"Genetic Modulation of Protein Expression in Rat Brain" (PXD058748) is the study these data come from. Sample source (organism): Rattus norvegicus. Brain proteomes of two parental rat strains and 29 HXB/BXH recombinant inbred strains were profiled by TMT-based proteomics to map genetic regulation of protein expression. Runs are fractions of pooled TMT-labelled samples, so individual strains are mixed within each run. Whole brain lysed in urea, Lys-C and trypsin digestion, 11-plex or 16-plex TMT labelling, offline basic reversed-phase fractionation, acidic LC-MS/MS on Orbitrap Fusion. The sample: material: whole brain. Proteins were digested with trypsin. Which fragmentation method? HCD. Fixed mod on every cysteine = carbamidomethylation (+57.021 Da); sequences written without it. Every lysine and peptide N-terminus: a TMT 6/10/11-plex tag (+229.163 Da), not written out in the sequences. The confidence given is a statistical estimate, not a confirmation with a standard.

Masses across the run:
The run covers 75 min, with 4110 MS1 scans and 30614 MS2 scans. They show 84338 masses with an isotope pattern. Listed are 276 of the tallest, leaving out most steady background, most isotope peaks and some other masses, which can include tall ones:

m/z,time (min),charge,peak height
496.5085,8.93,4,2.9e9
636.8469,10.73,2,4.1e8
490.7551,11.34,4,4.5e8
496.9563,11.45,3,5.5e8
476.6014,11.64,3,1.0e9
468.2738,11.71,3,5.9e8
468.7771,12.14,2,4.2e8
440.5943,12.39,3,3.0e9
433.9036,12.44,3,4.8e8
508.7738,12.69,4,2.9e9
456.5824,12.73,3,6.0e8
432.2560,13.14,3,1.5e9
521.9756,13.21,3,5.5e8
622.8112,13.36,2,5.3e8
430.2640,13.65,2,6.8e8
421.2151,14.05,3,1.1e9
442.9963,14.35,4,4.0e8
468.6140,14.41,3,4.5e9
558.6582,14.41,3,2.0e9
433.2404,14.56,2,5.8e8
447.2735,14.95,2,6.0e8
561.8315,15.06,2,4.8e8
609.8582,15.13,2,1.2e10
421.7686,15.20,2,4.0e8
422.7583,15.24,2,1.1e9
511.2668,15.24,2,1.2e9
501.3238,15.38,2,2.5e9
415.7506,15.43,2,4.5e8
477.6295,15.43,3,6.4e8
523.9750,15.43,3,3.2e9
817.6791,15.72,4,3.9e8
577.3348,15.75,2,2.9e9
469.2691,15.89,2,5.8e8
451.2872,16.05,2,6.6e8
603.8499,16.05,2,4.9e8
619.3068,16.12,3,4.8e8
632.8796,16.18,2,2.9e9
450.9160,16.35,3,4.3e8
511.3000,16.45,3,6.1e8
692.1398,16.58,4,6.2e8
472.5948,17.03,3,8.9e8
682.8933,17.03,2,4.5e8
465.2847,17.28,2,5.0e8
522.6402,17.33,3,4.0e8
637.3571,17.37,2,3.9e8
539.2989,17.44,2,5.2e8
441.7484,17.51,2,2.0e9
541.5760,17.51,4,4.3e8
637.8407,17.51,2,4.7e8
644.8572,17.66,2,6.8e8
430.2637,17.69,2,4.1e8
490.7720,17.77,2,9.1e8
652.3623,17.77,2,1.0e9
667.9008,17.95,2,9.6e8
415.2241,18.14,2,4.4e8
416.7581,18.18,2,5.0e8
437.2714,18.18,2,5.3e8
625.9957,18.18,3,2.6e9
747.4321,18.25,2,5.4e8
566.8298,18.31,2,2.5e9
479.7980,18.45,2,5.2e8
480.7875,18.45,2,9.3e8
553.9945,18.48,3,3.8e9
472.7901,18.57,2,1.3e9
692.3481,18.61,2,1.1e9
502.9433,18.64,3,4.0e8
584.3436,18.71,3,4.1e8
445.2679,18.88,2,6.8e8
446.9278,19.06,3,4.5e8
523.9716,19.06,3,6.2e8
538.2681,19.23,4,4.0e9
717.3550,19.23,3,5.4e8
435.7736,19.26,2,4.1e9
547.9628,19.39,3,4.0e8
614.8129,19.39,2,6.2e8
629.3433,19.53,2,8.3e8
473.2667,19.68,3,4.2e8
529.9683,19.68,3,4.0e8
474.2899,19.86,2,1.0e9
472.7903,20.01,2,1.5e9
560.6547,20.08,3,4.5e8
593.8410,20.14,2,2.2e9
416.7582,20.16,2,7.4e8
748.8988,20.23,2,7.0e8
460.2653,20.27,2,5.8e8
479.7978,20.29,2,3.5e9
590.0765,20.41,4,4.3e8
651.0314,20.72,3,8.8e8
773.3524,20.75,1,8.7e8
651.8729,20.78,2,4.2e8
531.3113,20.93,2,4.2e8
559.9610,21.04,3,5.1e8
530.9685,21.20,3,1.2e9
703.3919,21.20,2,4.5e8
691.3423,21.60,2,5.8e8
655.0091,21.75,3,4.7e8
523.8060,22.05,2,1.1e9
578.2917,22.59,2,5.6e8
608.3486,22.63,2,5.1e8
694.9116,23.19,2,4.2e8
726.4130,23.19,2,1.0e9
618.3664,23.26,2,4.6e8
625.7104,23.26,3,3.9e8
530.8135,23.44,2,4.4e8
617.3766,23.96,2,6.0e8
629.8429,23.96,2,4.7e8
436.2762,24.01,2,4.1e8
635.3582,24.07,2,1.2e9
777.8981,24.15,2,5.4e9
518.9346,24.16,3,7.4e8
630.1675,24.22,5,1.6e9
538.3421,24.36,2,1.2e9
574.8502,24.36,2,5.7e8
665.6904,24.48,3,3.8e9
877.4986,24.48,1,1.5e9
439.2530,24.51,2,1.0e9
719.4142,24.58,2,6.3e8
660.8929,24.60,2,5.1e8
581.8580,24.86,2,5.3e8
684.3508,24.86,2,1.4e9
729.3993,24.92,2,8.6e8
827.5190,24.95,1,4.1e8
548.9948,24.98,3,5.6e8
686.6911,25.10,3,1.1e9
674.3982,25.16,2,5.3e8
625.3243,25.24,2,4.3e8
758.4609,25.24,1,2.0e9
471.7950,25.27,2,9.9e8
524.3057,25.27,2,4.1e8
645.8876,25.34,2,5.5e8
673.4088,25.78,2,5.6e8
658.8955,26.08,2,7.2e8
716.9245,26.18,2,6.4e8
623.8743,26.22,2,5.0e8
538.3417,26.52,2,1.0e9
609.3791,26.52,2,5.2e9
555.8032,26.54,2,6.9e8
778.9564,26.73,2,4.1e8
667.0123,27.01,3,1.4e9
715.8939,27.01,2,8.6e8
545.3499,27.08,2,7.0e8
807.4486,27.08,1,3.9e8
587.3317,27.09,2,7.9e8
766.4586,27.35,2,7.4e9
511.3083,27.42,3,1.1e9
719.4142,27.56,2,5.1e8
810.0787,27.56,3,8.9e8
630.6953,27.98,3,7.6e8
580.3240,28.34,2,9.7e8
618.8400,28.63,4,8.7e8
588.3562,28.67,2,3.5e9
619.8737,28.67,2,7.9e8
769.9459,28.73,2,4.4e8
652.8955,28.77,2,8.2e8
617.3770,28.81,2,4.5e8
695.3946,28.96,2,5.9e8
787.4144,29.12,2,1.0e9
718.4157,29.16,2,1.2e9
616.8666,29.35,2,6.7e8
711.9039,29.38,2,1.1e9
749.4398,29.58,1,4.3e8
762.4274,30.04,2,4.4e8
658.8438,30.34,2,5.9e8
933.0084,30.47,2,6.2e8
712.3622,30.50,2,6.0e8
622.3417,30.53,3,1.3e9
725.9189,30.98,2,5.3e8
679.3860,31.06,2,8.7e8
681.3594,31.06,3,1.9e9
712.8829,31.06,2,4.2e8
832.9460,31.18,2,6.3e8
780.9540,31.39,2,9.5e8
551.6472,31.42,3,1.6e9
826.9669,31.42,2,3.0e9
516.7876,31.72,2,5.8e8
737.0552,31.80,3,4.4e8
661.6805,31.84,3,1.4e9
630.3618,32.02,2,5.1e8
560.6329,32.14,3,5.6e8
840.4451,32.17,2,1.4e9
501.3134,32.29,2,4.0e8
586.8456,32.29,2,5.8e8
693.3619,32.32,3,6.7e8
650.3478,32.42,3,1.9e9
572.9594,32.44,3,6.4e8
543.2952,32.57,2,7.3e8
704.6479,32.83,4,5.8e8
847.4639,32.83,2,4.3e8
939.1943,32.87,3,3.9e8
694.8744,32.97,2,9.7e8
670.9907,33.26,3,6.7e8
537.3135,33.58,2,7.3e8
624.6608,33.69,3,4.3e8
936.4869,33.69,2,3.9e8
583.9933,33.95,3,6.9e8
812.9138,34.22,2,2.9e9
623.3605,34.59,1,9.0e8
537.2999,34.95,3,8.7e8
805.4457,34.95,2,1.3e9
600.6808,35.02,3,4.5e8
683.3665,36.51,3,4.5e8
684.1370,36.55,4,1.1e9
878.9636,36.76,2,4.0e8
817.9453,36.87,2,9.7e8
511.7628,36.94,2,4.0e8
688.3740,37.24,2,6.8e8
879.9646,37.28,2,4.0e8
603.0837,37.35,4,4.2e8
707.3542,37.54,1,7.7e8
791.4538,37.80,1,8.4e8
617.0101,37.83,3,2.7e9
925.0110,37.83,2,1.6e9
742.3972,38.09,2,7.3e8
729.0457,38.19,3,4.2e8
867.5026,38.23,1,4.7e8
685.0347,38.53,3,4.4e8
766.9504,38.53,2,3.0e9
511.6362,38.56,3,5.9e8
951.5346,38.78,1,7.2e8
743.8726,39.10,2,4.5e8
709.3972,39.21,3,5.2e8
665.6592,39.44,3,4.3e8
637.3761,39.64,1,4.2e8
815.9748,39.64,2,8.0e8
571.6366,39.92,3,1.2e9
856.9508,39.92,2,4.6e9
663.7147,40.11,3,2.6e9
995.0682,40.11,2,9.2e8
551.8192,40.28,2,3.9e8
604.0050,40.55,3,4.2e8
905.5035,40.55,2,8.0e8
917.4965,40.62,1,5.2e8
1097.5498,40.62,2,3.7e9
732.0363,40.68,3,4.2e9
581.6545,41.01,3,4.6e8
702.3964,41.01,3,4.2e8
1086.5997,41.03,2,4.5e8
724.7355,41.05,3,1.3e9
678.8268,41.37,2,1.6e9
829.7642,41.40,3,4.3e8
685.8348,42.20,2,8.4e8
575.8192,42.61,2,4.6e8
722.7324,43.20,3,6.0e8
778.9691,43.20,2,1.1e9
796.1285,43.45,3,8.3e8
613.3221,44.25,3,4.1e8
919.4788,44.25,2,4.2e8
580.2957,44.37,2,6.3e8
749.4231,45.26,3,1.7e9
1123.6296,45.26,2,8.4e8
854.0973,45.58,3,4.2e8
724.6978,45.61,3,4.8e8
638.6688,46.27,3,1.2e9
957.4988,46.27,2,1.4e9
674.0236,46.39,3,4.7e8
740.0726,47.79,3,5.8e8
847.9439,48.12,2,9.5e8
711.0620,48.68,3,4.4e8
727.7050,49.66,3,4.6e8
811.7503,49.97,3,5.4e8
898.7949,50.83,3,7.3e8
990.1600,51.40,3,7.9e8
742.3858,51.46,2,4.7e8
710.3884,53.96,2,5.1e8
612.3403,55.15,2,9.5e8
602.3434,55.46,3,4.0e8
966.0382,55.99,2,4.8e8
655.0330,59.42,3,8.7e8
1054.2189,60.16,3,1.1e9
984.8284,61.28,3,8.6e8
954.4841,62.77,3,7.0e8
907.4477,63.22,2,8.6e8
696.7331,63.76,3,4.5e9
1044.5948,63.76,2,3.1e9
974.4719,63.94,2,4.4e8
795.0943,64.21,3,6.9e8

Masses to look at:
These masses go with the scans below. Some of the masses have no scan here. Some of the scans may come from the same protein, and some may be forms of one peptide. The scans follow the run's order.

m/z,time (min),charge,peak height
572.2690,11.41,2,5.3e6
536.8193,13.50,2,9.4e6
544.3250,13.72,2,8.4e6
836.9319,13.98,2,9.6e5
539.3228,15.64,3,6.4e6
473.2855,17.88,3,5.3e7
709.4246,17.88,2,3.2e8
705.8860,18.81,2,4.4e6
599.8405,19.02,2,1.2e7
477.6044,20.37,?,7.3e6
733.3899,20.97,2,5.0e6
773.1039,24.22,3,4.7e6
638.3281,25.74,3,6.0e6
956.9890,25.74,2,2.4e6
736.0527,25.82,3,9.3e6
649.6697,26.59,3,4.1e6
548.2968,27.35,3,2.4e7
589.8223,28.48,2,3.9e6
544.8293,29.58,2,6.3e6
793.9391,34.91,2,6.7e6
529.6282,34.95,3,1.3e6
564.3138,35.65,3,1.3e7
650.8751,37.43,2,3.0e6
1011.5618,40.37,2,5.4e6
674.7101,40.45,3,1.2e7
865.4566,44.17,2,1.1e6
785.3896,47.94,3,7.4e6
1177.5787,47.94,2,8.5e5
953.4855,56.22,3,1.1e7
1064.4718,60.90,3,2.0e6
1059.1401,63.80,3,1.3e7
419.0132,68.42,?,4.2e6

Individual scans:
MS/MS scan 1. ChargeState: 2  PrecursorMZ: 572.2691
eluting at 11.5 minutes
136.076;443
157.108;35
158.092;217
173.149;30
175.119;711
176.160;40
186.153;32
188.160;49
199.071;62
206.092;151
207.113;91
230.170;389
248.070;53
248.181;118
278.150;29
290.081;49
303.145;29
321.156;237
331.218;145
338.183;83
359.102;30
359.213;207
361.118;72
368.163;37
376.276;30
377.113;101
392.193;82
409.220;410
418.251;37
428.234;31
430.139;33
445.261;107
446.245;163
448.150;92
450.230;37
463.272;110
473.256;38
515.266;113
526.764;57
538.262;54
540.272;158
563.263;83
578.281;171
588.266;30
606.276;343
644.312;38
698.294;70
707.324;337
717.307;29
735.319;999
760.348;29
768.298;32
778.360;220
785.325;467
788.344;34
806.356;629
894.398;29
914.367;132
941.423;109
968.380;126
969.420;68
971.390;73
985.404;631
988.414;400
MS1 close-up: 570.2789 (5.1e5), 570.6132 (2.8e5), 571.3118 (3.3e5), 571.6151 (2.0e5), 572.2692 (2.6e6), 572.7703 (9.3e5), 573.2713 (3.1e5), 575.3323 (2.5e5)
Best match: ESCEAYR
Estimated probability: 0.99
Alternative assignments: none found
Identified fragments: 136.076 imm. Y; 157.108 y1-H2O; 158.092 y1-NH3; 175.119 y1; 230.170 intact tag; 248.070 int. SC; 290.081 int. CE; 321.156 y2-NH3; 331.218 a1; 338.183 y2; 359.102 int. SCE-H2O; 359.213 b1; 361.118 int. CEA; 377.113 int. SCE; 392.193 y3-NH3; 409.220 y3; 418.251 a2; 428.234 b2-H2O; 446.245 b2; 448.150 int. SCEA; 538.262 y4; 563.263 p-H2O²⁺; 578.281 a3; 588.266 b3-H2O; 606.276 b3; 698.294 y5; 707.324 a4; 717.307 b4-H2O; 735.319 b4; 768.298 y6-NH3; 778.360 a5; 785.325 y6; 788.344 b5-H2O; 806.356 b5; 941.423 a6; 969.420 b6

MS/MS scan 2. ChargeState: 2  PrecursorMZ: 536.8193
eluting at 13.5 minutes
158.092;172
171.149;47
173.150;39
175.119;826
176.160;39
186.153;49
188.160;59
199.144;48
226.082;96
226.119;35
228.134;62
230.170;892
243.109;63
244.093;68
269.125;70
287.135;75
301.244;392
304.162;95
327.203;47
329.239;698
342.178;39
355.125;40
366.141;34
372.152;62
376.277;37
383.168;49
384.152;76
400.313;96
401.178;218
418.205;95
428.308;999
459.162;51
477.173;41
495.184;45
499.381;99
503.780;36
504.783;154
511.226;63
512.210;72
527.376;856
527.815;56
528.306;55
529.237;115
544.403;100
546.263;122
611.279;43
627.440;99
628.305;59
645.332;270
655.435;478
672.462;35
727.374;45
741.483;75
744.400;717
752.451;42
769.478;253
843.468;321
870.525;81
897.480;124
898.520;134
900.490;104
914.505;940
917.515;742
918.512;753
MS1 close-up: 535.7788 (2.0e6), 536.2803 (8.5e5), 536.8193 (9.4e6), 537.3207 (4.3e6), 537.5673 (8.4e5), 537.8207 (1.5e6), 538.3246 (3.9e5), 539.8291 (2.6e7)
Best match: VVVQNER
Estimated probability: 0.99
Alternative assignments: none found
Identified fragments: 158.092 y1-NH3; 171.149 int. VV-CO; 175.119 y1; 199.144 int. VV; 226.082 int. NE-H2O; 228.134 int. VQ; 230.170 intact tag; 243.109 int. QN; 244.093 int. NE; 287.135 y2-NH3; 301.244 a1; 304.162 y2; 327.203 int. VVQ; 329.239 b1; 342.178 int. VQN; 372.152 int. QNE; 400.313 a2; 401.178 y3-NH3; 418.205 y3; 428.308 b2; 499.381 a3; 527.376 b3; 527.815 p-H2O²⁺; 528.306 p-NH3²⁺; 529.237 y4-NH3; 546.263 y4; 627.440 a4; 628.305 y5-NH3; 645.332 y5; 655.435 b4; 727.374 y6-NH3; 741.483 a5; 744.400 y6; 752.451 b5-NH3; 769.478 b5; 870.525 a6; 898.520 b6

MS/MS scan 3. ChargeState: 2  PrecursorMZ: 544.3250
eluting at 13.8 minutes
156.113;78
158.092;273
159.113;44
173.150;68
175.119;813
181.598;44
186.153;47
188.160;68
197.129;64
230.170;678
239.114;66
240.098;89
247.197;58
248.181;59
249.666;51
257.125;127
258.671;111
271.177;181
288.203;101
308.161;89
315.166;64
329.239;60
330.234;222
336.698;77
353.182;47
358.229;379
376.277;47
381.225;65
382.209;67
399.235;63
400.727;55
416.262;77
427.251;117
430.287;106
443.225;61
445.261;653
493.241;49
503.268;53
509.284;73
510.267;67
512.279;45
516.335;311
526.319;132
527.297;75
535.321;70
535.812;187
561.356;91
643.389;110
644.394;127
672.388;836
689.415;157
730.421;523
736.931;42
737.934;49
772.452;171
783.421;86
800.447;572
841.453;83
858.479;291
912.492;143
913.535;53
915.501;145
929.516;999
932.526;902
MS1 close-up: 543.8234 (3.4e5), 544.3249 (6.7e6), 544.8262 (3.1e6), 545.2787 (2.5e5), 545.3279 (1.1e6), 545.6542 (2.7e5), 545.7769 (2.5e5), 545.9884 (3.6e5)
Best match: QSVQQLR
Estimated probability: 0.95
Alternative assignments: none found
Identified fragments: 158.092 y1-NH3; 175.119 y1; 230.170 intact tag; 257.125 int. QQ; 271.177 y2-NH3; 288.203 y2; 315.166 int. SVQ; 330.234 a1; 358.229 b1; 399.235 y3-NH3; 416.262 y3; 427.251 b2-H2O; 443.225 int. SVQQ; 445.261 b2; 516.335 a3; 526.319 b3-H2O; 535.321 p-H2O²⁺; 535.812 p-NH3²⁺; 643.389 y5; 644.394 a4; 672.388 b4; 730.421 y6; 772.452 a5; 783.421 b5-NH3; 800.447 b5; 913.535 b6

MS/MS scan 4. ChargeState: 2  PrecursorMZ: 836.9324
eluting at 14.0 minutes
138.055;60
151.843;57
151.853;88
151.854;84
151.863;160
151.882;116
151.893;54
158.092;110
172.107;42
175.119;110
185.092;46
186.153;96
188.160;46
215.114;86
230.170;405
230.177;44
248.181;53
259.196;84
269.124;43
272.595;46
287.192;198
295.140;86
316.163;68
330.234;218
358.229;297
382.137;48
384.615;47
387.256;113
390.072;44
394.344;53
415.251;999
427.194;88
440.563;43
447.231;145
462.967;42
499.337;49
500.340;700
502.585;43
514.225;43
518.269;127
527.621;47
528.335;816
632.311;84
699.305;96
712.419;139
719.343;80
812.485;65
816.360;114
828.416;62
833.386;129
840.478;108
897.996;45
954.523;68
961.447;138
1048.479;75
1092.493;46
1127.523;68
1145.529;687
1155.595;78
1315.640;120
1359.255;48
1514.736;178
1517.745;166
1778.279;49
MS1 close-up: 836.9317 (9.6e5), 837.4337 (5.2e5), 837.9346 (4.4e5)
Best match: GAGLPSQNSNAGGTGR
Estimated probability: 0.99
Alternative assignments: none found
Identified fragments: 158.092 y1-NH3; 175.119 y1; 185.092 int. PS; 215.114 y2-NH3; 230.170 intact tag; 259.196 a1; 287.192 b1; 316.163 y3-NH3; 330.234 a2; 358.229 b2; 387.256 a3; 415.251 b3; 427.194 int. PSQN; 447.231 y5; 500.340 a4; 514.225 int. PSQNS; 518.269 y6; 528.335 b4; 632.311 y7; 712.419 b6; 719.343 y8; 812.485 a7; 816.360 y9-NH3; 828.416 p-NH3²⁺; 833.386 y9; 840.478 b7; 954.523 b8; 961.447 y10; 1048.479 y11; 1127.523 y12-H2O; 1145.529 y12; 1155.595 b10; 1315.640 y14

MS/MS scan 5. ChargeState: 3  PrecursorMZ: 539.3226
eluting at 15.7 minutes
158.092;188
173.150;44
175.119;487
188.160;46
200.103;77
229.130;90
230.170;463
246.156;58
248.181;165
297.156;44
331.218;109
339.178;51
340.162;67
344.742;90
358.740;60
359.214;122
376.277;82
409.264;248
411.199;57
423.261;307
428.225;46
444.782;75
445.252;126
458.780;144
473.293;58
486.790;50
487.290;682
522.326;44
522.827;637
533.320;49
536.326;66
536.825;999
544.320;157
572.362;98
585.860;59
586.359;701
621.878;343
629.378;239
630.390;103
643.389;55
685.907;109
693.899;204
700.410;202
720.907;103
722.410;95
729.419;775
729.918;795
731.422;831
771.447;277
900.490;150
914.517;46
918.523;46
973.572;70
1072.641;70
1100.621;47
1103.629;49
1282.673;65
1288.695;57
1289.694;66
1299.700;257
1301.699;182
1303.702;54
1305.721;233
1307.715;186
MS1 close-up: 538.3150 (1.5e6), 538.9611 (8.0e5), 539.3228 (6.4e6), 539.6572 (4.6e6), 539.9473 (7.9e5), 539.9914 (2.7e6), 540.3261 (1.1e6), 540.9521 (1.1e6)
Best match: EKEAGVVAQAR
Estimated probability: 0.99
Alternative assignments: none found
Identified fragments: 158.092 y1-NH3; 175.119 y1; 200.103 int. AQ; 229.130 y2-NH3; 230.170 intact tag; 246.156 y2; 331.218 a1; 358.740 b2²⁺; 359.214 b1; 423.261 b3²⁺; 428.225 y4-NH3; 445.252 y4; 458.780 b4²⁺; 487.290 b5²⁺; 533.320 p-H2O³⁺; 536.825 b6²⁺; 544.320 y5; 586.359 b7²⁺; 621.878 b8²⁺; 629.378 y10²⁺; 643.389 y6; 685.907 b9²⁺; 700.410 y7; 771.447 y8; 900.490 y9; 973.572 b5; 1072.641 b6

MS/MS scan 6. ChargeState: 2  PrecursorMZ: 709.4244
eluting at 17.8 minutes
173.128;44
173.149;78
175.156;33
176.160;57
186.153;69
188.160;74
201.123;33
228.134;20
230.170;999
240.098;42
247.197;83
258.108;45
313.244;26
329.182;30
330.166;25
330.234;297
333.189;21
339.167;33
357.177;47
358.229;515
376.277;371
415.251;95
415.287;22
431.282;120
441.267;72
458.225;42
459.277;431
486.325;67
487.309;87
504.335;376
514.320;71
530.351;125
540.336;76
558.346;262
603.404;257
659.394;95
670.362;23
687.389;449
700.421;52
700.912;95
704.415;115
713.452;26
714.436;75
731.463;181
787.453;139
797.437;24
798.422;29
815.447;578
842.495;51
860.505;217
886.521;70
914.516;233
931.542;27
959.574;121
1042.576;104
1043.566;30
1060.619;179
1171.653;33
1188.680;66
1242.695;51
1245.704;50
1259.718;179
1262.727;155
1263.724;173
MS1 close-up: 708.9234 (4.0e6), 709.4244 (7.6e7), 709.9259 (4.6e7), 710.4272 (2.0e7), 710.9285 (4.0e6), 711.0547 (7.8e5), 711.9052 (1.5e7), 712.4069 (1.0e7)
Best match: QTVEQVQK
Estimated probability: 0.99
Alternative assignments: none found
Identified fragments: 173.128 int. TV-CO; 201.123 int. TV; 228.134 int. QV; 230.170 intact tag; 240.098 int. EQ-H2O; 258.108 int. EQ; 330.166 int. TVE; 330.234 a1; 339.167 int. VEQ-H2O; 357.177 int. VEQ; 358.229 b1; 376.277 y1; 431.282 a2; 441.267 b2-H2O; 458.225 int. TVEQ; 459.277 b2; 486.325 y2-H2O; 487.309 y2-NH3; 504.335 y2; 530.351 a3; 540.336 b3-H2O; 558.346 b3; 603.404 y3; 659.394 a4; 670.362 b4-NH3; 687.389 b4; 700.421 p-H2O²⁺; 700.912 p-NH3²⁺; 713.452 y4-H2O; 714.436 y4-NH3; 731.463 y4; 787.453 a5; 797.437 b5-H2O; 798.422 b5-NH3; 815.447 b5; 842.495 y5-H2O; 860.505 y5; 886.521 a6; 914.516 b6; 959.574 y6; 1042.576 b7; 1060.619 y7

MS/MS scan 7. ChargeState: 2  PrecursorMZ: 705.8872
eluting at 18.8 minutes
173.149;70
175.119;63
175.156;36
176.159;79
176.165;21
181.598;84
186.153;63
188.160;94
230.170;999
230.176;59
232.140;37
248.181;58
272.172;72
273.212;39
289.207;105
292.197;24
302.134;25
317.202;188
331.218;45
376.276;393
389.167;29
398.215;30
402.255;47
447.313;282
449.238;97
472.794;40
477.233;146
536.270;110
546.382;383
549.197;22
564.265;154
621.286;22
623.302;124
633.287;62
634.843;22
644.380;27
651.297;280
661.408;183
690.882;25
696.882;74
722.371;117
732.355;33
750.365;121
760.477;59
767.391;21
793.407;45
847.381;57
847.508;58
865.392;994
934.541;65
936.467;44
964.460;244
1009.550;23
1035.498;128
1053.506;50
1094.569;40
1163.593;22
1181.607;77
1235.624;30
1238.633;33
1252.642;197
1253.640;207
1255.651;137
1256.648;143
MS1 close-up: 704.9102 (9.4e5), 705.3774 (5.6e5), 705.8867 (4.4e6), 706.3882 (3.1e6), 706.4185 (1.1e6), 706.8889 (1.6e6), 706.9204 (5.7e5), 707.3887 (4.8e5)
Best match: SCSSVDVAK
Estimated probability: 0.99
Alternative assignments: none found
Identified fragments: 230.170 intact tag; 289.207 a1; 302.134 int. SVD; 317.202 b1; 376.276 y1; 389.167 int. SSVD; 447.313 y2; 449.238 a2; 477.233 b2; 536.270 a3; 546.382 y3; 564.265 b3; 623.302 a4; 633.287 b4-H2O; 644.380 y4-NH3; 651.297 b4; 661.408 y4; 696.882 p-H2O²⁺; 722.371 a5; 732.355 b5-H2O; 750.365 b5; 760.477 y5; 847.381 b6-H2O; 847.508 y6; 865.392 b6; 934.541 y7; 936.467 a7; 964.460 b7; 1035.498 b8; 1094.569 y8

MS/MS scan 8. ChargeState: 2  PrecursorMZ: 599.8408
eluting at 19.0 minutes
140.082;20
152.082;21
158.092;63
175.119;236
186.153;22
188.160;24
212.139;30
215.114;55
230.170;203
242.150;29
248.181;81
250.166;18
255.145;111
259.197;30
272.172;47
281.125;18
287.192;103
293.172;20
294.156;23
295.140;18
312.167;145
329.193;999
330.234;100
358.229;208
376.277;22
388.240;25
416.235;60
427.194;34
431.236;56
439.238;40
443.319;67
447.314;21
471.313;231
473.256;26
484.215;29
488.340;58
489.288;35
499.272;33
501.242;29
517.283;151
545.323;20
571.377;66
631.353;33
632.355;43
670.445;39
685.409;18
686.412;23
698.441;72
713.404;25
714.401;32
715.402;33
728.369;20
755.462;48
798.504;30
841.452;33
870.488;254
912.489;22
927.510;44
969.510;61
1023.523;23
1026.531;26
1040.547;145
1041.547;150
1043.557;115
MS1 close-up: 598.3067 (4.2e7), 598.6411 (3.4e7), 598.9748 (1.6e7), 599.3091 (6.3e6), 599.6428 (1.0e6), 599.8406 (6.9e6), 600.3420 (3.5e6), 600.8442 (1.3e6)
Best match: GALQVGDGPR
Estimated probability: 0.99
Alternative assignments: none found
Identified fragments: 158.092 y1-NH3; 175.119 y1; 230.170 intact tag; 242.150 int. LQ; 255.145 y2-NH3; 259.197 a1; 272.172 y2; 287.192 b1; 312.167 y3-NH3; 329.193 y3; 330.234 a2; 358.229 b2; 427.194 y4-NH3; 443.319 a3; 471.313 b3; 484.215 y5-NH3; 501.242 y5; 670.445 a5; 698.441 b5; 728.369 y7; 755.462 b6; 841.452 y8; 870.488 b7; 912.489 y9; 927.510 b8
Likely interfering peptide: GETPVNSTM[+15.9949]SIGQAR [z=3] - 416.235 b2; 431.236 y4; 517.283 b3; 631.353 y6; 713.404 b5

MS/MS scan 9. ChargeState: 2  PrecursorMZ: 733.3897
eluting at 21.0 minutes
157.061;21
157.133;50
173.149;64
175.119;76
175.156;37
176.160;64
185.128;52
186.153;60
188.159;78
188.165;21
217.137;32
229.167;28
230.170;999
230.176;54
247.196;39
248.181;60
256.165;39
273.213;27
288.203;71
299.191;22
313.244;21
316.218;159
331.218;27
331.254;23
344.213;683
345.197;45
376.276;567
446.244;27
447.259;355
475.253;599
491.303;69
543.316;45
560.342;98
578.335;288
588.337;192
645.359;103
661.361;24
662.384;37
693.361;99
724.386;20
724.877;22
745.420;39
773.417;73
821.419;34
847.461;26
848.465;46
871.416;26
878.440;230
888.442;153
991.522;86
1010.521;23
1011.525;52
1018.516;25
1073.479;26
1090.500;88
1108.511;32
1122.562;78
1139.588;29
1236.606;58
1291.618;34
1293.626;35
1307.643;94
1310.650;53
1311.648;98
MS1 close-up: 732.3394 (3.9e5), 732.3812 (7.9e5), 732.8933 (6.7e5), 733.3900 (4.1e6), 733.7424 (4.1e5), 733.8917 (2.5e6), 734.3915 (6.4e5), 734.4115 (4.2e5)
Best match: NMIGQDSDK
Estimated probability: 0.99
Alternative assignments: none found
Identified fragments: 230.170 intact tag; 316.218 a1; 344.213 b1; 376.276 y1; 447.259 a2; 475.253 b2; 491.303 y2; 560.342 a3; 578.335 y3; 588.337 b3; 645.359 b4; 693.361 y4; 724.386 p-H2O²⁺; 724.877 p-NH3²⁺; 745.420 a5; 773.417 b5; 821.419 y5; 871.416 b6-NH3; 878.440 y6; 888.442 b6; 991.522 y7; 1073.479 b8-NH3; 1090.500 b8; 1122.562 y8

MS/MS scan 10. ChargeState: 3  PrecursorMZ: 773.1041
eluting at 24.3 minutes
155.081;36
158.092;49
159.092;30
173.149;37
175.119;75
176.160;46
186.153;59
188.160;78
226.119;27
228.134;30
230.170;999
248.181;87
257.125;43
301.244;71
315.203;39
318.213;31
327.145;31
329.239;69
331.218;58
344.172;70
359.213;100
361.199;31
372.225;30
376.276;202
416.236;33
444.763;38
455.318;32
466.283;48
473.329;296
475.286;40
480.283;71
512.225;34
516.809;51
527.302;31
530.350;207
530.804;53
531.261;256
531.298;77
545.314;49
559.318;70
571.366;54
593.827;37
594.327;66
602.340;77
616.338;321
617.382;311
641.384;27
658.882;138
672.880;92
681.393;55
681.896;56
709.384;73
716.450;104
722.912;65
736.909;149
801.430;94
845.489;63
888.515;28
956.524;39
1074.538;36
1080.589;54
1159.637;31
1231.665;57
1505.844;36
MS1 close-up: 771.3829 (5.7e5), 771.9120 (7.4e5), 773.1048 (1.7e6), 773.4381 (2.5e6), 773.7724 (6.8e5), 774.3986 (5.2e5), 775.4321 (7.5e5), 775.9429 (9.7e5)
Best match: EGDKATGNLQEVSGPK
Estimated probability: 0.99
Alternative assignments: none found
Identified fragments: 155.081 int. GP; 228.134 int. NL; 230.170 intact tag; 331.218 a1; 359.213 b1; 376.276 y1; 416.236 b2; 444.763 b4²⁺; 455.318 y2-H2O; 473.329 y2; 480.283 b5²⁺; 530.350 y3; 530.804 b6²⁺; 531.261 b3; 559.318 b7²⁺; 616.338 b8²⁺; 617.382 y4; 672.880 b9²⁺; 716.450 y5; 736.909 b10²⁺; 801.430 b11²⁺; 845.489 y6; 888.515 b4; 956.524 y7-NH3; 1231.665 b8

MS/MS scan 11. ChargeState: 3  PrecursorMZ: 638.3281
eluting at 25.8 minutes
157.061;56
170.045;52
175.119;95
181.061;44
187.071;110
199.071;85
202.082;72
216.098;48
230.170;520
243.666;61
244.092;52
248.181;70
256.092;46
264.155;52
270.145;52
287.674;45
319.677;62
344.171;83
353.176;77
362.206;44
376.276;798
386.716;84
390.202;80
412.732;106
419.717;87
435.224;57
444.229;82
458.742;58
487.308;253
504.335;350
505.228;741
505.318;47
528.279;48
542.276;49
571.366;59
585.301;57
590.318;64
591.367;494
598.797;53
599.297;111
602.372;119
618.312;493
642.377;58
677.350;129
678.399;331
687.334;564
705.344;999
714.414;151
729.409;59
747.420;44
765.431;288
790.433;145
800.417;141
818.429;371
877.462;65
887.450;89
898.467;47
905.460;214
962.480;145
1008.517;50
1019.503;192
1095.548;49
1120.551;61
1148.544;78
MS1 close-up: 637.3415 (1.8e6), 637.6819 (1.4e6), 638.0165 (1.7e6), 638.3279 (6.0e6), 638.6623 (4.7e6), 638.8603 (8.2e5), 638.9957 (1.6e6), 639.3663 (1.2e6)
Best match: CDLSLSGGESSSQK
Estimated probability: 0.99
Alternative assignments: none found
Identified fragments: 187.071 int. GE; 202.082 int. SGG; 216.098 int. SQ; 230.170 intact tag; 244.092 int. GGE; 287.674 y3-NH3²⁺; 362.206 a1; 376.276 y1; 390.202 b1; 487.308 y2-NH3; 504.335 y2; 505.228 b2; 590.318 a3; 591.367 y3; 618.312 b3; 677.350 a4; 678.399 y4; 687.334 b4-H2O; 705.344 b4; 747.420 y5-H2O; 765.431 y5; 790.433 a5; 800.417 b5-H2O; 818.429 b5; 877.462 a6; 887.450 b6-H2O; 905.460 b6; 962.480 b7; 1008.517 y8; 1019.503 b8; 1095.548 y9; 1120.551 a9; 1148.544 b9

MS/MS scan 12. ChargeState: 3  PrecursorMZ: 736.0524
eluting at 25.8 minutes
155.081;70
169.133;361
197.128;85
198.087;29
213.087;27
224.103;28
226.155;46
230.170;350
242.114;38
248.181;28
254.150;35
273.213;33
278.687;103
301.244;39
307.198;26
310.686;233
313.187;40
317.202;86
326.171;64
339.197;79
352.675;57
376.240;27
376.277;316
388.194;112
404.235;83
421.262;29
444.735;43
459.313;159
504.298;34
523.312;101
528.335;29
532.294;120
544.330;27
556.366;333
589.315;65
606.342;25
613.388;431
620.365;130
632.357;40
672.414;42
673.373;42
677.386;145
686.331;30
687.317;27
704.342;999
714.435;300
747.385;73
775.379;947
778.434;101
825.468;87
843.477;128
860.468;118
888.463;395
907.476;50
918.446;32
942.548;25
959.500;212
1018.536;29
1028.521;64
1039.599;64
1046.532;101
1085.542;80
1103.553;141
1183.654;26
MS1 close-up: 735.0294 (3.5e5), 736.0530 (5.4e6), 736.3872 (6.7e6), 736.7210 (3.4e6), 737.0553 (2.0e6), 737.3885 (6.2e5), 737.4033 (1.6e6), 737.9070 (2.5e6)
Best match: SSQGDALASGPVETGPM[+15.9949]K
Estimated probability: 0.99
Alternative assignments: none found
Identified fragments: 155.081 int. GP; 169.133 int. PV-CO; 197.128 int. PV; 224.103 int. SGP-H2O; 230.170 intact tag; 242.114 int. SGP; 254.150 int. GPV; 278.687 y3-CH4SO²⁺; 307.198 y4-CH4SO²⁺; 310.686 y3²⁺; 317.202 b1; 326.171 int. PVE; 339.197 y4²⁺; 376.240 a2; 376.277 y1; 404.235 b2; 459.313 y2-CH4SO; 504.298 a3; 523.312 y2; 532.294 b3; 556.366 y3-CH4SO; 589.315 b4; 613.388 y4-CH4SO; 620.365 y3; 677.386 y4; 686.331 b5-H2O; 687.317 b5-NH3; 704.342 b5; 714.435 y5-CH4SO; 747.385 a6; 775.379 b6; 778.434 y5; 843.477 y6-CH4SO; 860.468 a7; 888.463 b7; 907.476 y6; 942.548 y7-CH4SO; 959.500 b8; 1018.536 a9; 1028.521 b9-H2O; 1039.599 y8-CH4SO; 1046.532 b9; 1085.542 b10-H2O; 1103.553 b10; 1183.654 y10-CH4SO

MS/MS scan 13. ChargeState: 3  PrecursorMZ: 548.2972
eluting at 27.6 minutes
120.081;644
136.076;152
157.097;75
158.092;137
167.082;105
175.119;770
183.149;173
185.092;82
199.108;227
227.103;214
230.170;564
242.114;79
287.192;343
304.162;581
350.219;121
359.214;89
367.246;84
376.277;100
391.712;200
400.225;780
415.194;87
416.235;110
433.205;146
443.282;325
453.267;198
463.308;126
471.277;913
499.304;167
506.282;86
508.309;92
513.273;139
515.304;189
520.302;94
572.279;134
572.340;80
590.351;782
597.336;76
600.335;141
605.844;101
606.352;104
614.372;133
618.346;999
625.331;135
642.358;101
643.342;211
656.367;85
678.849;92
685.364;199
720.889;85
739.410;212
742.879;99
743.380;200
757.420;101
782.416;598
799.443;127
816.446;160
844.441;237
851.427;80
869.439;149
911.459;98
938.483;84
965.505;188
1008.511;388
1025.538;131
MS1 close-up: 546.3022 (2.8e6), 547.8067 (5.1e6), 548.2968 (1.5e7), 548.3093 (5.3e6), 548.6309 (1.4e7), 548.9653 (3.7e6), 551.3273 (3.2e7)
Best match: GPSFPEPLREER
Estimated probability: 0.99
Alternative assignments: none found
Identified fragments: 120.081 imm. F; 157.097 int. PS-CO; 158.092 y1-NH3; 167.082 int. PS-H2O; 175.119 y1; 185.092 int. PS; 199.108 int. PE-CO; 227.103 int. PE; 230.170 intact tag; 287.192 b1; 304.162 y2; 367.246 int. PLR; 391.712 y6-NH3²⁺; 400.225 y6²⁺; 415.194 y3-H2O; 433.205 y3; 443.282 a3; 453.267 b3-H2O; 471.277 b3; 513.273 y8²⁺; 572.279 y4-NH3; 590.351 a4; 597.336 b9-NH3²⁺; 600.335 b4-H2O; 605.844 b9²⁺; 618.346 b4; 625.331 int. PLREE; 678.849 y11²⁺; 685.364 y5-NH3; 782.416 y6-NH3; 799.443 y6; 816.446 a6; 844.441 b6; 911.459 y7-NH3; 1008.511 y8-NH3; 1025.538 y8

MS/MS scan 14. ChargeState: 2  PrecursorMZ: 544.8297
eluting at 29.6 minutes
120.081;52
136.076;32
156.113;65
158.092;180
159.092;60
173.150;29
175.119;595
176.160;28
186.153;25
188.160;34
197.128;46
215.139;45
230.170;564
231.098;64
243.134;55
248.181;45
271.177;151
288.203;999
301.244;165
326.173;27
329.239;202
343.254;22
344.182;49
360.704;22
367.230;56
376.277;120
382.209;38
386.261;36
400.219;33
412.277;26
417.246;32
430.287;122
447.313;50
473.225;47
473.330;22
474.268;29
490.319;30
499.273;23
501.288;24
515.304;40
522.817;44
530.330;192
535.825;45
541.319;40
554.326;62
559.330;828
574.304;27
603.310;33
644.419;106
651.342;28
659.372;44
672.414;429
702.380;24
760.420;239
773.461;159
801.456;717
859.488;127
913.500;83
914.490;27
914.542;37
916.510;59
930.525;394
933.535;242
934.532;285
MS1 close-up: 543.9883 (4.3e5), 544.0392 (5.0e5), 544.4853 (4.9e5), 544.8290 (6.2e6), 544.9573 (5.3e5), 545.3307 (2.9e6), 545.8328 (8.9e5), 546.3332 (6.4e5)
Best match: VTEIELR
Estimated probability: 0.99
Alternative assignments: none found
Identified fragments: 158.092 y1-NH3; 175.119 y1; 215.139 int. EI-CO; 230.170 intact tag; 231.098 int. TE; 243.134 int. EI; 271.177 y2-NH3; 288.203 y2; 301.244 a1; 326.173 int. TEI-H2O; 329.239 b1; 344.182 int. TEI; 400.219 y3-NH3; 412.277 b2-H2O; 417.246 y3; 430.287 b2; 473.225 int. TEIE; 530.330 y4; 535.825 p-H2O²⁺; 541.319 b3-H2O; 559.330 b3; 644.419 a4; 659.372 y5; 672.414 b4; 760.420 y6; 773.461 a5; 801.456 b5; 914.542 b6

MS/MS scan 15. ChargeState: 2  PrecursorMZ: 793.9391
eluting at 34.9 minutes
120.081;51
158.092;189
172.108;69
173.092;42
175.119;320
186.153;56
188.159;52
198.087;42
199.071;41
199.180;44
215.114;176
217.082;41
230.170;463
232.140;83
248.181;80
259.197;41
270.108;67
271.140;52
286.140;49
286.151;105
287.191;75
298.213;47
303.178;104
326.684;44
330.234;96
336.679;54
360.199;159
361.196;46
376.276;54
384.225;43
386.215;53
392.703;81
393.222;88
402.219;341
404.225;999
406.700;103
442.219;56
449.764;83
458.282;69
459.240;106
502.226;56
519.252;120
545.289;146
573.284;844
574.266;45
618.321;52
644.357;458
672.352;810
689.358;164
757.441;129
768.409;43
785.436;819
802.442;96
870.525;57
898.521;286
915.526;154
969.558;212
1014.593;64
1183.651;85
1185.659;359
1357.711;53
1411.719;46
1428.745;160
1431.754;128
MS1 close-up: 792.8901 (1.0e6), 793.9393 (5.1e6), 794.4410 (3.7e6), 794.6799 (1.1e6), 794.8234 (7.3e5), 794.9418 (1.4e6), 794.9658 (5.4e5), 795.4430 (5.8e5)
Best match: GDGNVLIAVDTAGR
Estimated probability: 0.99
Alternative assignments: none found
Identified fragments: 158.092 y1-NH3; 173.092 int. TA; 175.119 y1; 199.071 int. DT-H2O; 215.114 y2-NH3; 217.082 int. DT; 230.170 intact tag; 232.140 y2; 259.197 a1; 271.140 int. GNV; 286.140 int. AVD; 286.151 y3-NH3; 287.191 b1; 298.213 int. LIA; 303.178 y3; 384.225 int. GNVL; 386.215 y4-H2O; 402.219 b2; 404.225 y4; 459.240 b3; 502.226 y5-NH3; 519.252 y5; 545.289 a4; 573.284 b4; 618.321 y6; 644.357 a5; 672.352 b5; 689.358 y7; 757.441 a6; 768.409 b6-NH3; 785.436 b6; 802.442 y8; 870.525 a7; 898.521 b7; 915.526 y9; 969.558 b8; 1014.593 y10; 1183.651 b10; 1185.659 y12

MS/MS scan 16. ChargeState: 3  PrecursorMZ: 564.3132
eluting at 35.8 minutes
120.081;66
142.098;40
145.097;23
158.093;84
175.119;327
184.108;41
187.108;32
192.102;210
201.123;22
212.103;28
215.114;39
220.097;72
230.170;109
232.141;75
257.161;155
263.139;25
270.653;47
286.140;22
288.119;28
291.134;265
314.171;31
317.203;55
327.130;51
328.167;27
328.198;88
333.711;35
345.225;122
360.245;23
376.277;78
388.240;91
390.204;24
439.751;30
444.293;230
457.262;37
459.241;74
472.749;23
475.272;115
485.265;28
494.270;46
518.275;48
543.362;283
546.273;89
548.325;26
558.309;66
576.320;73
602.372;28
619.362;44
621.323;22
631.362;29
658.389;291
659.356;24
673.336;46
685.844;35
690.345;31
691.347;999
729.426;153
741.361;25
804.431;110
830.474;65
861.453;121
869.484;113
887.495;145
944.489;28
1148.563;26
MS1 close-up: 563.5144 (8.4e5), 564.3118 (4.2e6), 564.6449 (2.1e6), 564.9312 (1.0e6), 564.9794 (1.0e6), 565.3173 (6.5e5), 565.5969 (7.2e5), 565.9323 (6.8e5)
Best match: SASTDLGTADVVLGR
Estimated probability: 0.99
Alternative assignments: none found
Identified fragments: 158.093 y1-NH3; 175.119 y1; 215.114 y2-NH3; 230.170 intact tag; 232.141 y2; 286.140 int. DLG; 288.119 int. TAD; 314.171 int. DVV; 317.203 b1; 328.198 y3-NH3; 345.225 y3; 360.245 a2; 388.240 b2; 444.293 y4; 457.262 b3-H2O; 475.272 b3; 543.362 y5; 548.325 a4; 558.309 y11²⁺; 576.320 b4; 658.389 y6; 673.336 b5-H2O; 691.347 b5; 729.426 y7; 804.431 b6; 830.474 y8; 861.453 b7; 869.484 y9-H2O; 887.495 y9; 944.489 b8-H2O; 1148.563 b10

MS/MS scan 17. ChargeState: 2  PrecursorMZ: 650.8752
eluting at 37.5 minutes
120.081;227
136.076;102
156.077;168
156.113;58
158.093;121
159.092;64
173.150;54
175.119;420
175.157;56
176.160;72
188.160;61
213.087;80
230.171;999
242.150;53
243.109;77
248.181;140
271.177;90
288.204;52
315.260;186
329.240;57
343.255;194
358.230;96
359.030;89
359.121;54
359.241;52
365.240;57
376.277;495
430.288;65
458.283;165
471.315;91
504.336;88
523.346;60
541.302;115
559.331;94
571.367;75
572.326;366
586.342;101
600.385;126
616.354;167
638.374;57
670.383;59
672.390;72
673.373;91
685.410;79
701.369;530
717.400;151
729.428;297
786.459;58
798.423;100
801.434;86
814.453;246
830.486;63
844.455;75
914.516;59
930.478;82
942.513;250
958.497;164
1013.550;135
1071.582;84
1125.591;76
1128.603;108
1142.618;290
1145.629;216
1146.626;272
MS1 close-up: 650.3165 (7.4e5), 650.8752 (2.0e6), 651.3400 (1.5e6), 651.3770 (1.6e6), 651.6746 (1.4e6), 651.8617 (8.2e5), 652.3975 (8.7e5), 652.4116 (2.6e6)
Best match: LNDELQALR
Estimated probability: 0.99
Alternative assignments: none found
Identified fragments: 158.093 y1-NH3; 175.119 y1; 230.171 intact tag; 271.177 y2-NH3; 288.204 y2; 315.260 a1; 343.255 b1; 359.121 int. NDE; 359.241 y3; 572.326 b3; 600.385 y5; 673.373 a4; 701.369 b4; 729.428 y6; 786.459 a5; 814.453 b5; 844.455 y7; 914.516 a6; 942.513 b6; 958.497 y8; 1013.550 b7

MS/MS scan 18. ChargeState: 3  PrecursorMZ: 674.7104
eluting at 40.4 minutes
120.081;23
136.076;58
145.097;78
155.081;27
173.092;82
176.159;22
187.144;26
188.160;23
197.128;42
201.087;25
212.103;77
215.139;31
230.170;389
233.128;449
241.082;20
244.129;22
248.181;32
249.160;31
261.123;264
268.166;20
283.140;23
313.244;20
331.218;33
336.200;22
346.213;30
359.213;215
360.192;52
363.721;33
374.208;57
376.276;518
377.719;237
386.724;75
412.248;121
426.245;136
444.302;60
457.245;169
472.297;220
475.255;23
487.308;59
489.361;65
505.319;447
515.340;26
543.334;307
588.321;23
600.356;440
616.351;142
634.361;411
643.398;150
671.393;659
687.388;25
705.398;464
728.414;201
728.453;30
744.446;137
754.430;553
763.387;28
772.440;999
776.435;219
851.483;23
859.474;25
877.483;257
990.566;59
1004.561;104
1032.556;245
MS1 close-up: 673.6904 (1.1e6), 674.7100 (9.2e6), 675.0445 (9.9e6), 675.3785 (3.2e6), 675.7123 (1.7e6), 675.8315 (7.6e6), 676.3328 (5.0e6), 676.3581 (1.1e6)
Best match: EIAGATPYITAAEEK
Estimated probability: 0.99
Alternative assignments: none found
Identified fragments: 136.076 imm. Y; 145.097 int. AT-CO; 155.081 int. AT-H2O; 173.092 int. AT; 187.144 int. IT-CO; 197.128 int. IT-H2O; 201.087 int. AE; 215.139 int. IT; 230.170 intact tag; 233.128 int. PY-CO; 244.129 int. TAA; 261.123 int. PY; 331.218 a1; 359.213 b1; 374.208 int. PYI; 376.276 y1; 444.302 a2; 472.297 b2; 475.255 int. TPYI; 487.308 y2-H2O; 505.319 y2; 515.340 a3; 543.334 b3; 600.356 b4; 616.351 y3-H2O; 634.361 y3; 643.398 a5; 671.393 b5; 687.388 y4-H2O; 705.398 y4; 744.446 a6; 754.430 b6-H2O; 772.440 b6; 776.435 y5; 851.483 b7-H2O; 859.474 y6-H2O; 877.483 y6; 990.566 y7; 1004.561 a8; 1032.556 b8

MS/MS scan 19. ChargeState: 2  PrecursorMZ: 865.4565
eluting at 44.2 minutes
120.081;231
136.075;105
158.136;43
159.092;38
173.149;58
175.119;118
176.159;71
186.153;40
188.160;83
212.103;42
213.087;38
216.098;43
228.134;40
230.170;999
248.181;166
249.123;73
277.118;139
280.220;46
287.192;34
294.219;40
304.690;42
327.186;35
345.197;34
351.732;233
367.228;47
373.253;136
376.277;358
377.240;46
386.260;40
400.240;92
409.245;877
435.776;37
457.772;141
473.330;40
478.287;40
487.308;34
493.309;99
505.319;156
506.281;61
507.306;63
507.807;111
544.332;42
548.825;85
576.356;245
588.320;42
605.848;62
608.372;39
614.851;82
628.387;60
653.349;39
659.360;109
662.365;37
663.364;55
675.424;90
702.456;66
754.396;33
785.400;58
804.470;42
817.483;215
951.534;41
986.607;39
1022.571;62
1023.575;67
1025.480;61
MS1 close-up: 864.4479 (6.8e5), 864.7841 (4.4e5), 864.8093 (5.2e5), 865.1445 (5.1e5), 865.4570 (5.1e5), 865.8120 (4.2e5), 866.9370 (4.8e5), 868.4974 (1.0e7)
Best match: FEFEQDLSEK
Estimated probability: 0.98
Alternative assignments: none found
Identified fragments: 120.081 imm. F; 230.170 intact tag; 376.277 y1; 377.240 b1; 478.287 a2; 487.308 y2-H2O; 505.319 y2; 506.281 b2; 653.349 b3; 1025.480 b6

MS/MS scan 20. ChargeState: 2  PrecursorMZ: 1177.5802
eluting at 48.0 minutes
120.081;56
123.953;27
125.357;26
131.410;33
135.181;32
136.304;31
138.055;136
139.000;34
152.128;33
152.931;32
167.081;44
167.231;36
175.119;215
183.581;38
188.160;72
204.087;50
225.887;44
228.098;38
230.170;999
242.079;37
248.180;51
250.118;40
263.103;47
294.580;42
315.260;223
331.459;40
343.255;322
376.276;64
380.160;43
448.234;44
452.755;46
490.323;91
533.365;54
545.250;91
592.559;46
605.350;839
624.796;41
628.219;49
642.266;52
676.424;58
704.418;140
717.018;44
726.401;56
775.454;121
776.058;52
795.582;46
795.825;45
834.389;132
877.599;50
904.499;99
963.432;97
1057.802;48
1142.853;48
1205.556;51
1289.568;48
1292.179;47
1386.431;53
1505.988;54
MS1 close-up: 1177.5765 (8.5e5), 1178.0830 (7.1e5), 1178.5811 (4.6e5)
Best match: LFDVAEGSTLEEASNNCIR
Estimated probability: 0.99
Alternative assignments: none found
Identified fragments: 120.081 imm. F; 175.119 y1; 230.170 intact tag; 263.103 int. FD; 315.260 a1; 343.255 b1; 448.234 y3; 490.323 b2; 545.250 y4-NH3; 605.350 b3; 676.424 a4; 704.418 b4; 775.454 b5; 834.389 y7; 904.499 b6; 963.432 y8; 1205.556 y10; 1289.568 y11-NH3

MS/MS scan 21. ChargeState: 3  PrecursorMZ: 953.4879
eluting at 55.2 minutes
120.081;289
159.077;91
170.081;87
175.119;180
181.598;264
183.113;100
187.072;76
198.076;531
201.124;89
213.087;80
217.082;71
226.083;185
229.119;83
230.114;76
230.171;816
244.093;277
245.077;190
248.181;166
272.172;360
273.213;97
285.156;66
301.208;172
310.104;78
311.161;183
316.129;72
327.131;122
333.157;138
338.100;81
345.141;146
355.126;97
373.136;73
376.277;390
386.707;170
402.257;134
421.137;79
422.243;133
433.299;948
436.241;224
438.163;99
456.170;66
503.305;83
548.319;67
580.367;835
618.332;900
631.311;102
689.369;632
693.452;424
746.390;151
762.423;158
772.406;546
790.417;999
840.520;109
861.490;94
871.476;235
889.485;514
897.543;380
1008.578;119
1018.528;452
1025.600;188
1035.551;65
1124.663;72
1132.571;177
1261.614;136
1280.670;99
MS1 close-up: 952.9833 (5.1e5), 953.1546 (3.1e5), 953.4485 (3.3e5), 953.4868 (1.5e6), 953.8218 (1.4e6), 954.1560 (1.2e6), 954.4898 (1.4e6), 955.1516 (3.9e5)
Best match: ATTDATVENETGADEVQGFLFGK
Estimated probability: 0.99
Alternative assignments: none found
Identified fragments: 120.081 imm. F; 159.077 int. TG; 183.113 int. TV-H2O; 187.072 int. DA; 201.124 int. TV; 217.082 int. TD; 226.083 int. EN-H2O; 229.119 int. VE; 230.114 int. TGA; 230.171 intact tag; 244.093 int. EN; 245.077 int. DE; 273.213 a1; 285.156 int. VQG; 301.208 b1; 327.131 int. NET-H2O; 333.157 int. QGF; 345.141 int. NET; 355.126 int. ENE-H2O; 373.136 int. ENE; 376.277 y1; 402.257 b2; 433.299 y2; 503.305 b3; 580.367 y3; 618.332 b4; 689.369 b5; 693.452 y4; 762.423 a6; 772.406 b6-H2O; 790.417 b6; 840.520 y5; 861.490 a7; 871.476 b7-H2O; 889.485 b7; 897.543 y6; 1008.578 y7-NH3; 1018.528 b8; 1025.600 y7; 1124.663 y8; 1132.571 b9; 1261.614 b10

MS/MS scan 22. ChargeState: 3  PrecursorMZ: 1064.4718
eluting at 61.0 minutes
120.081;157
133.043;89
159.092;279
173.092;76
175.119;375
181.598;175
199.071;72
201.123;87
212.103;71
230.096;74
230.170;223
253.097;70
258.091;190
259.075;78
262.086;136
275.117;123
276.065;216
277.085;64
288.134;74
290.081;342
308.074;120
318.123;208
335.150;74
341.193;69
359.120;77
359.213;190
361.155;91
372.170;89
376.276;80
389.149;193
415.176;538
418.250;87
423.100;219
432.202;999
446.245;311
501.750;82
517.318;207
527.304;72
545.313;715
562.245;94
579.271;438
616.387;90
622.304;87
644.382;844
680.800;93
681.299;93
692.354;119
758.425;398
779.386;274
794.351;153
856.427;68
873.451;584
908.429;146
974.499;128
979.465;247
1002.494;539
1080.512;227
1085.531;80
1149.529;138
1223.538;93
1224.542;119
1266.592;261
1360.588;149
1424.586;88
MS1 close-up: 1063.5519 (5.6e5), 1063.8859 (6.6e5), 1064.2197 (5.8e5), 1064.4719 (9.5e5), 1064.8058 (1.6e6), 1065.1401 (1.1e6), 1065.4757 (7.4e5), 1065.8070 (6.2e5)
Best match: ESVVNDEM[+15.9949]CDICEVWTAESLFPCR
Estimated probability: 0.99
Alternative assignments: none found
Identified fragments: 120.081 imm. F; 133.043 imm. C(cam); 159.092 imm. W; 173.092 int. TA; 175.119 y1; 201.123 int. SL; 230.096 int. PC-CO; 230.170 intact tag; 258.091 int. PC; 259.075 int. EM[+15.9949]-H2O; 262.086 int. CE-CO; 276.065 int. CD; 277.085 int. EM[+15.9949]; 288.134 int. WT; 290.081 int. CE; 308.074 int. M[+15.9949]C; 318.123 y2-NH3; 335.150 y2; 359.120 int. NDE; 359.213 b1; 389.149 int. CDI; 415.176 y3-NH3; 418.250 a2; 423.100 int. M[+15.9949]CD; 432.202 y3; 446.245 b2; 517.318 a3; 527.304 b3-H2O; 545.313 b3; 562.245 y4-NH3; 579.271 y4; 616.387 a4; 644.382 b4; 692.354 y5; 758.425 b5; 779.386 y6; 856.427 b6-NH3; 873.451 b6; 908.429 y7; 974.499 a7; 979.465 y8; 1002.494 b7; 1080.512 y9; 1085.531 b8-CH4SO; 1149.529 b8; 1266.592 y10; 1360.588 b10-CH4SO; 1424.586 b10

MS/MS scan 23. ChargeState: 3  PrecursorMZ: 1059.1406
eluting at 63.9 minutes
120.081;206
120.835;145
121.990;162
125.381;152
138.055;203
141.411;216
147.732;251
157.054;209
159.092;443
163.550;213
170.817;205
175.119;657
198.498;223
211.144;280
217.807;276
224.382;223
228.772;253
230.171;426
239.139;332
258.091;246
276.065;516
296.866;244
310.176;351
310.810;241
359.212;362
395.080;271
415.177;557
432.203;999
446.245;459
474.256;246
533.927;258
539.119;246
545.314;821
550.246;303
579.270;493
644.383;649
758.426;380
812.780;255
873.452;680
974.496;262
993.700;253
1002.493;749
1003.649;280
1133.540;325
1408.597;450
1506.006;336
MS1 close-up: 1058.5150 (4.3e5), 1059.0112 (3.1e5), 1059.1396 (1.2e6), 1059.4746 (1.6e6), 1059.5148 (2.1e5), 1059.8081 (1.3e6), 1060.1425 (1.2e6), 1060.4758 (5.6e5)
Against scan 22, this peptide measures about 15.99 Da lighter. Recurring here: that scan's b3, b4, b5, b6, b7, y1, y3 and y4. Shifted by that mass: scan 22's b8 to 1133.540, b10 to 1408.597.
Best match: ESVVNDEMCDICEVWTAESLFPCR
Estimated probability: 0.99
Alternative assignments: none found
Identified fragments: 120.081 imm. F; 159.092 imm. W; 175.119 y1; 230.171 intact tag; 258.091 int. PC; 276.065 int. CD; 359.212 b1; 415.177 y3-NH3; 432.203 y3; 446.245 b2; 545.314 b3; 579.270 y4; 644.383 b4; 758.426 b5; 873.452 b6; 974.496 a7; 1002.493 b7; 1133.540 b8; 1408.597 b10

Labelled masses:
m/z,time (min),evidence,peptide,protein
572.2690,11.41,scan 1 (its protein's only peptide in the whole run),ESCEAYR,Cntnap1 (rests on one peptide)
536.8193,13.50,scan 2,VVVQNER,Depdc5
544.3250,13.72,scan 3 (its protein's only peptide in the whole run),QSVQQLR,Fer (rests on one peptide)
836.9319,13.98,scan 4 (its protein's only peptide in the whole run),GAGLPSQNSNAGGTGR,Gpatch8 (rests on one peptide)
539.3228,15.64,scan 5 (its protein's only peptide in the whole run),EKEAGVVAQAR,Nudt12 (rests on one peptide)
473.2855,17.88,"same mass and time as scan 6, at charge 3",QTVEQVQK,Phf24
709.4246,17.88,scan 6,QTVEQVQK,Phf24
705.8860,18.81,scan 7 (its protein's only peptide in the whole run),SCSSVDVAK,Prorp (rests on one peptide)
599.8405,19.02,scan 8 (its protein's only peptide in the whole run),GALQVGDGPR,Agrn (rests on one peptide)
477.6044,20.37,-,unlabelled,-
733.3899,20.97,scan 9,NMIGQDSDK,Vwa8
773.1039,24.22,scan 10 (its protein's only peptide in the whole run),EGDKATGNLQEVSGPK,Oxr1 (rests on one peptide)
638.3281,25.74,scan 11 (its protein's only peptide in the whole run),CDLSLSGGESSSQK,Armt1 (rests on one peptide)
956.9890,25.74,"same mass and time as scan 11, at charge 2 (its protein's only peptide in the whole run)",CDLSLSGGESSSQK,Armt1 (rests on one peptide)
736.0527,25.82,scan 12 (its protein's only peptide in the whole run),SSQGDALASGPVETGPM[+15.9949]K,Mtor (rests on one peptide)
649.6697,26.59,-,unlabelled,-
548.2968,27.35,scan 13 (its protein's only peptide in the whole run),GPSFPEPLREER,Urod (rests on one peptide)
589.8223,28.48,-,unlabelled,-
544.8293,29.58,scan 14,VTEIELR,Cpsf2
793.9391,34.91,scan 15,GDGNVLIAVDTAGR,Cpsf2
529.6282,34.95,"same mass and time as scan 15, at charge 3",GDGNVLIAVDTAGR,Cpsf2
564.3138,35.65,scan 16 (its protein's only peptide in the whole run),SASTDLGTADVVLGR,R3hdm2 (rests on one peptide)
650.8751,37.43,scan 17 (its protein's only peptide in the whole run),LNDELQALR,Wwc2 (rests on one peptide)
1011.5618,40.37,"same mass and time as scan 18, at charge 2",EIAGATPYITAAEEK,Immt
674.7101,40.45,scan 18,EIAGATPYITAAEEK,Immt
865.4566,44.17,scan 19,FEFEQDLSEK,Immt
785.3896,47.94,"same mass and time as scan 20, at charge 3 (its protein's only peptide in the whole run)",LFDVAEGSTLEEASNNCIR,Pde5a (rests on one peptide)
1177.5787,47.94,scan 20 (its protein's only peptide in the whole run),LFDVAEGSTLEEASNNCIR,Pde5a (rests on one peptide)
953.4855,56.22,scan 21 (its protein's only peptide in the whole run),ATTDATVENETGADEVQGFLFGK,UDP-glucose glycoprotein glucosyltransferase 2 (A0A8I6AAP2) (rests on one peptide)
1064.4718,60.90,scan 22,ESVVNDEM[+15.9949]CDICEVWTAESLFPCR,Phf24
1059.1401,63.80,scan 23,ESVVNDEMCDICEVWTAESLFPCR,Phf24
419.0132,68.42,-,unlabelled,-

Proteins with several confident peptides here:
- Scans 6, 22 and 23: 2 peptides of PHD finger protein 24 (Phf24, A0A8I6GMB9). These scans cover residues 9-16 and 125-148 of its 400 residues.
- Scans 14 and 15: 2 peptides of Cleavage and polyadenylation specificity factor subunit 2 (Cpsf2, A0A0G2KA08). These scans cover residues 247-260 and 394-400 of its 800 residues.
- Scans 18 and 19: 2 peptides of MICOS complex subunit Mic60 (Immt, Q3KR86). These scans cover residues 268-282 and 459-468 of its 609 residues.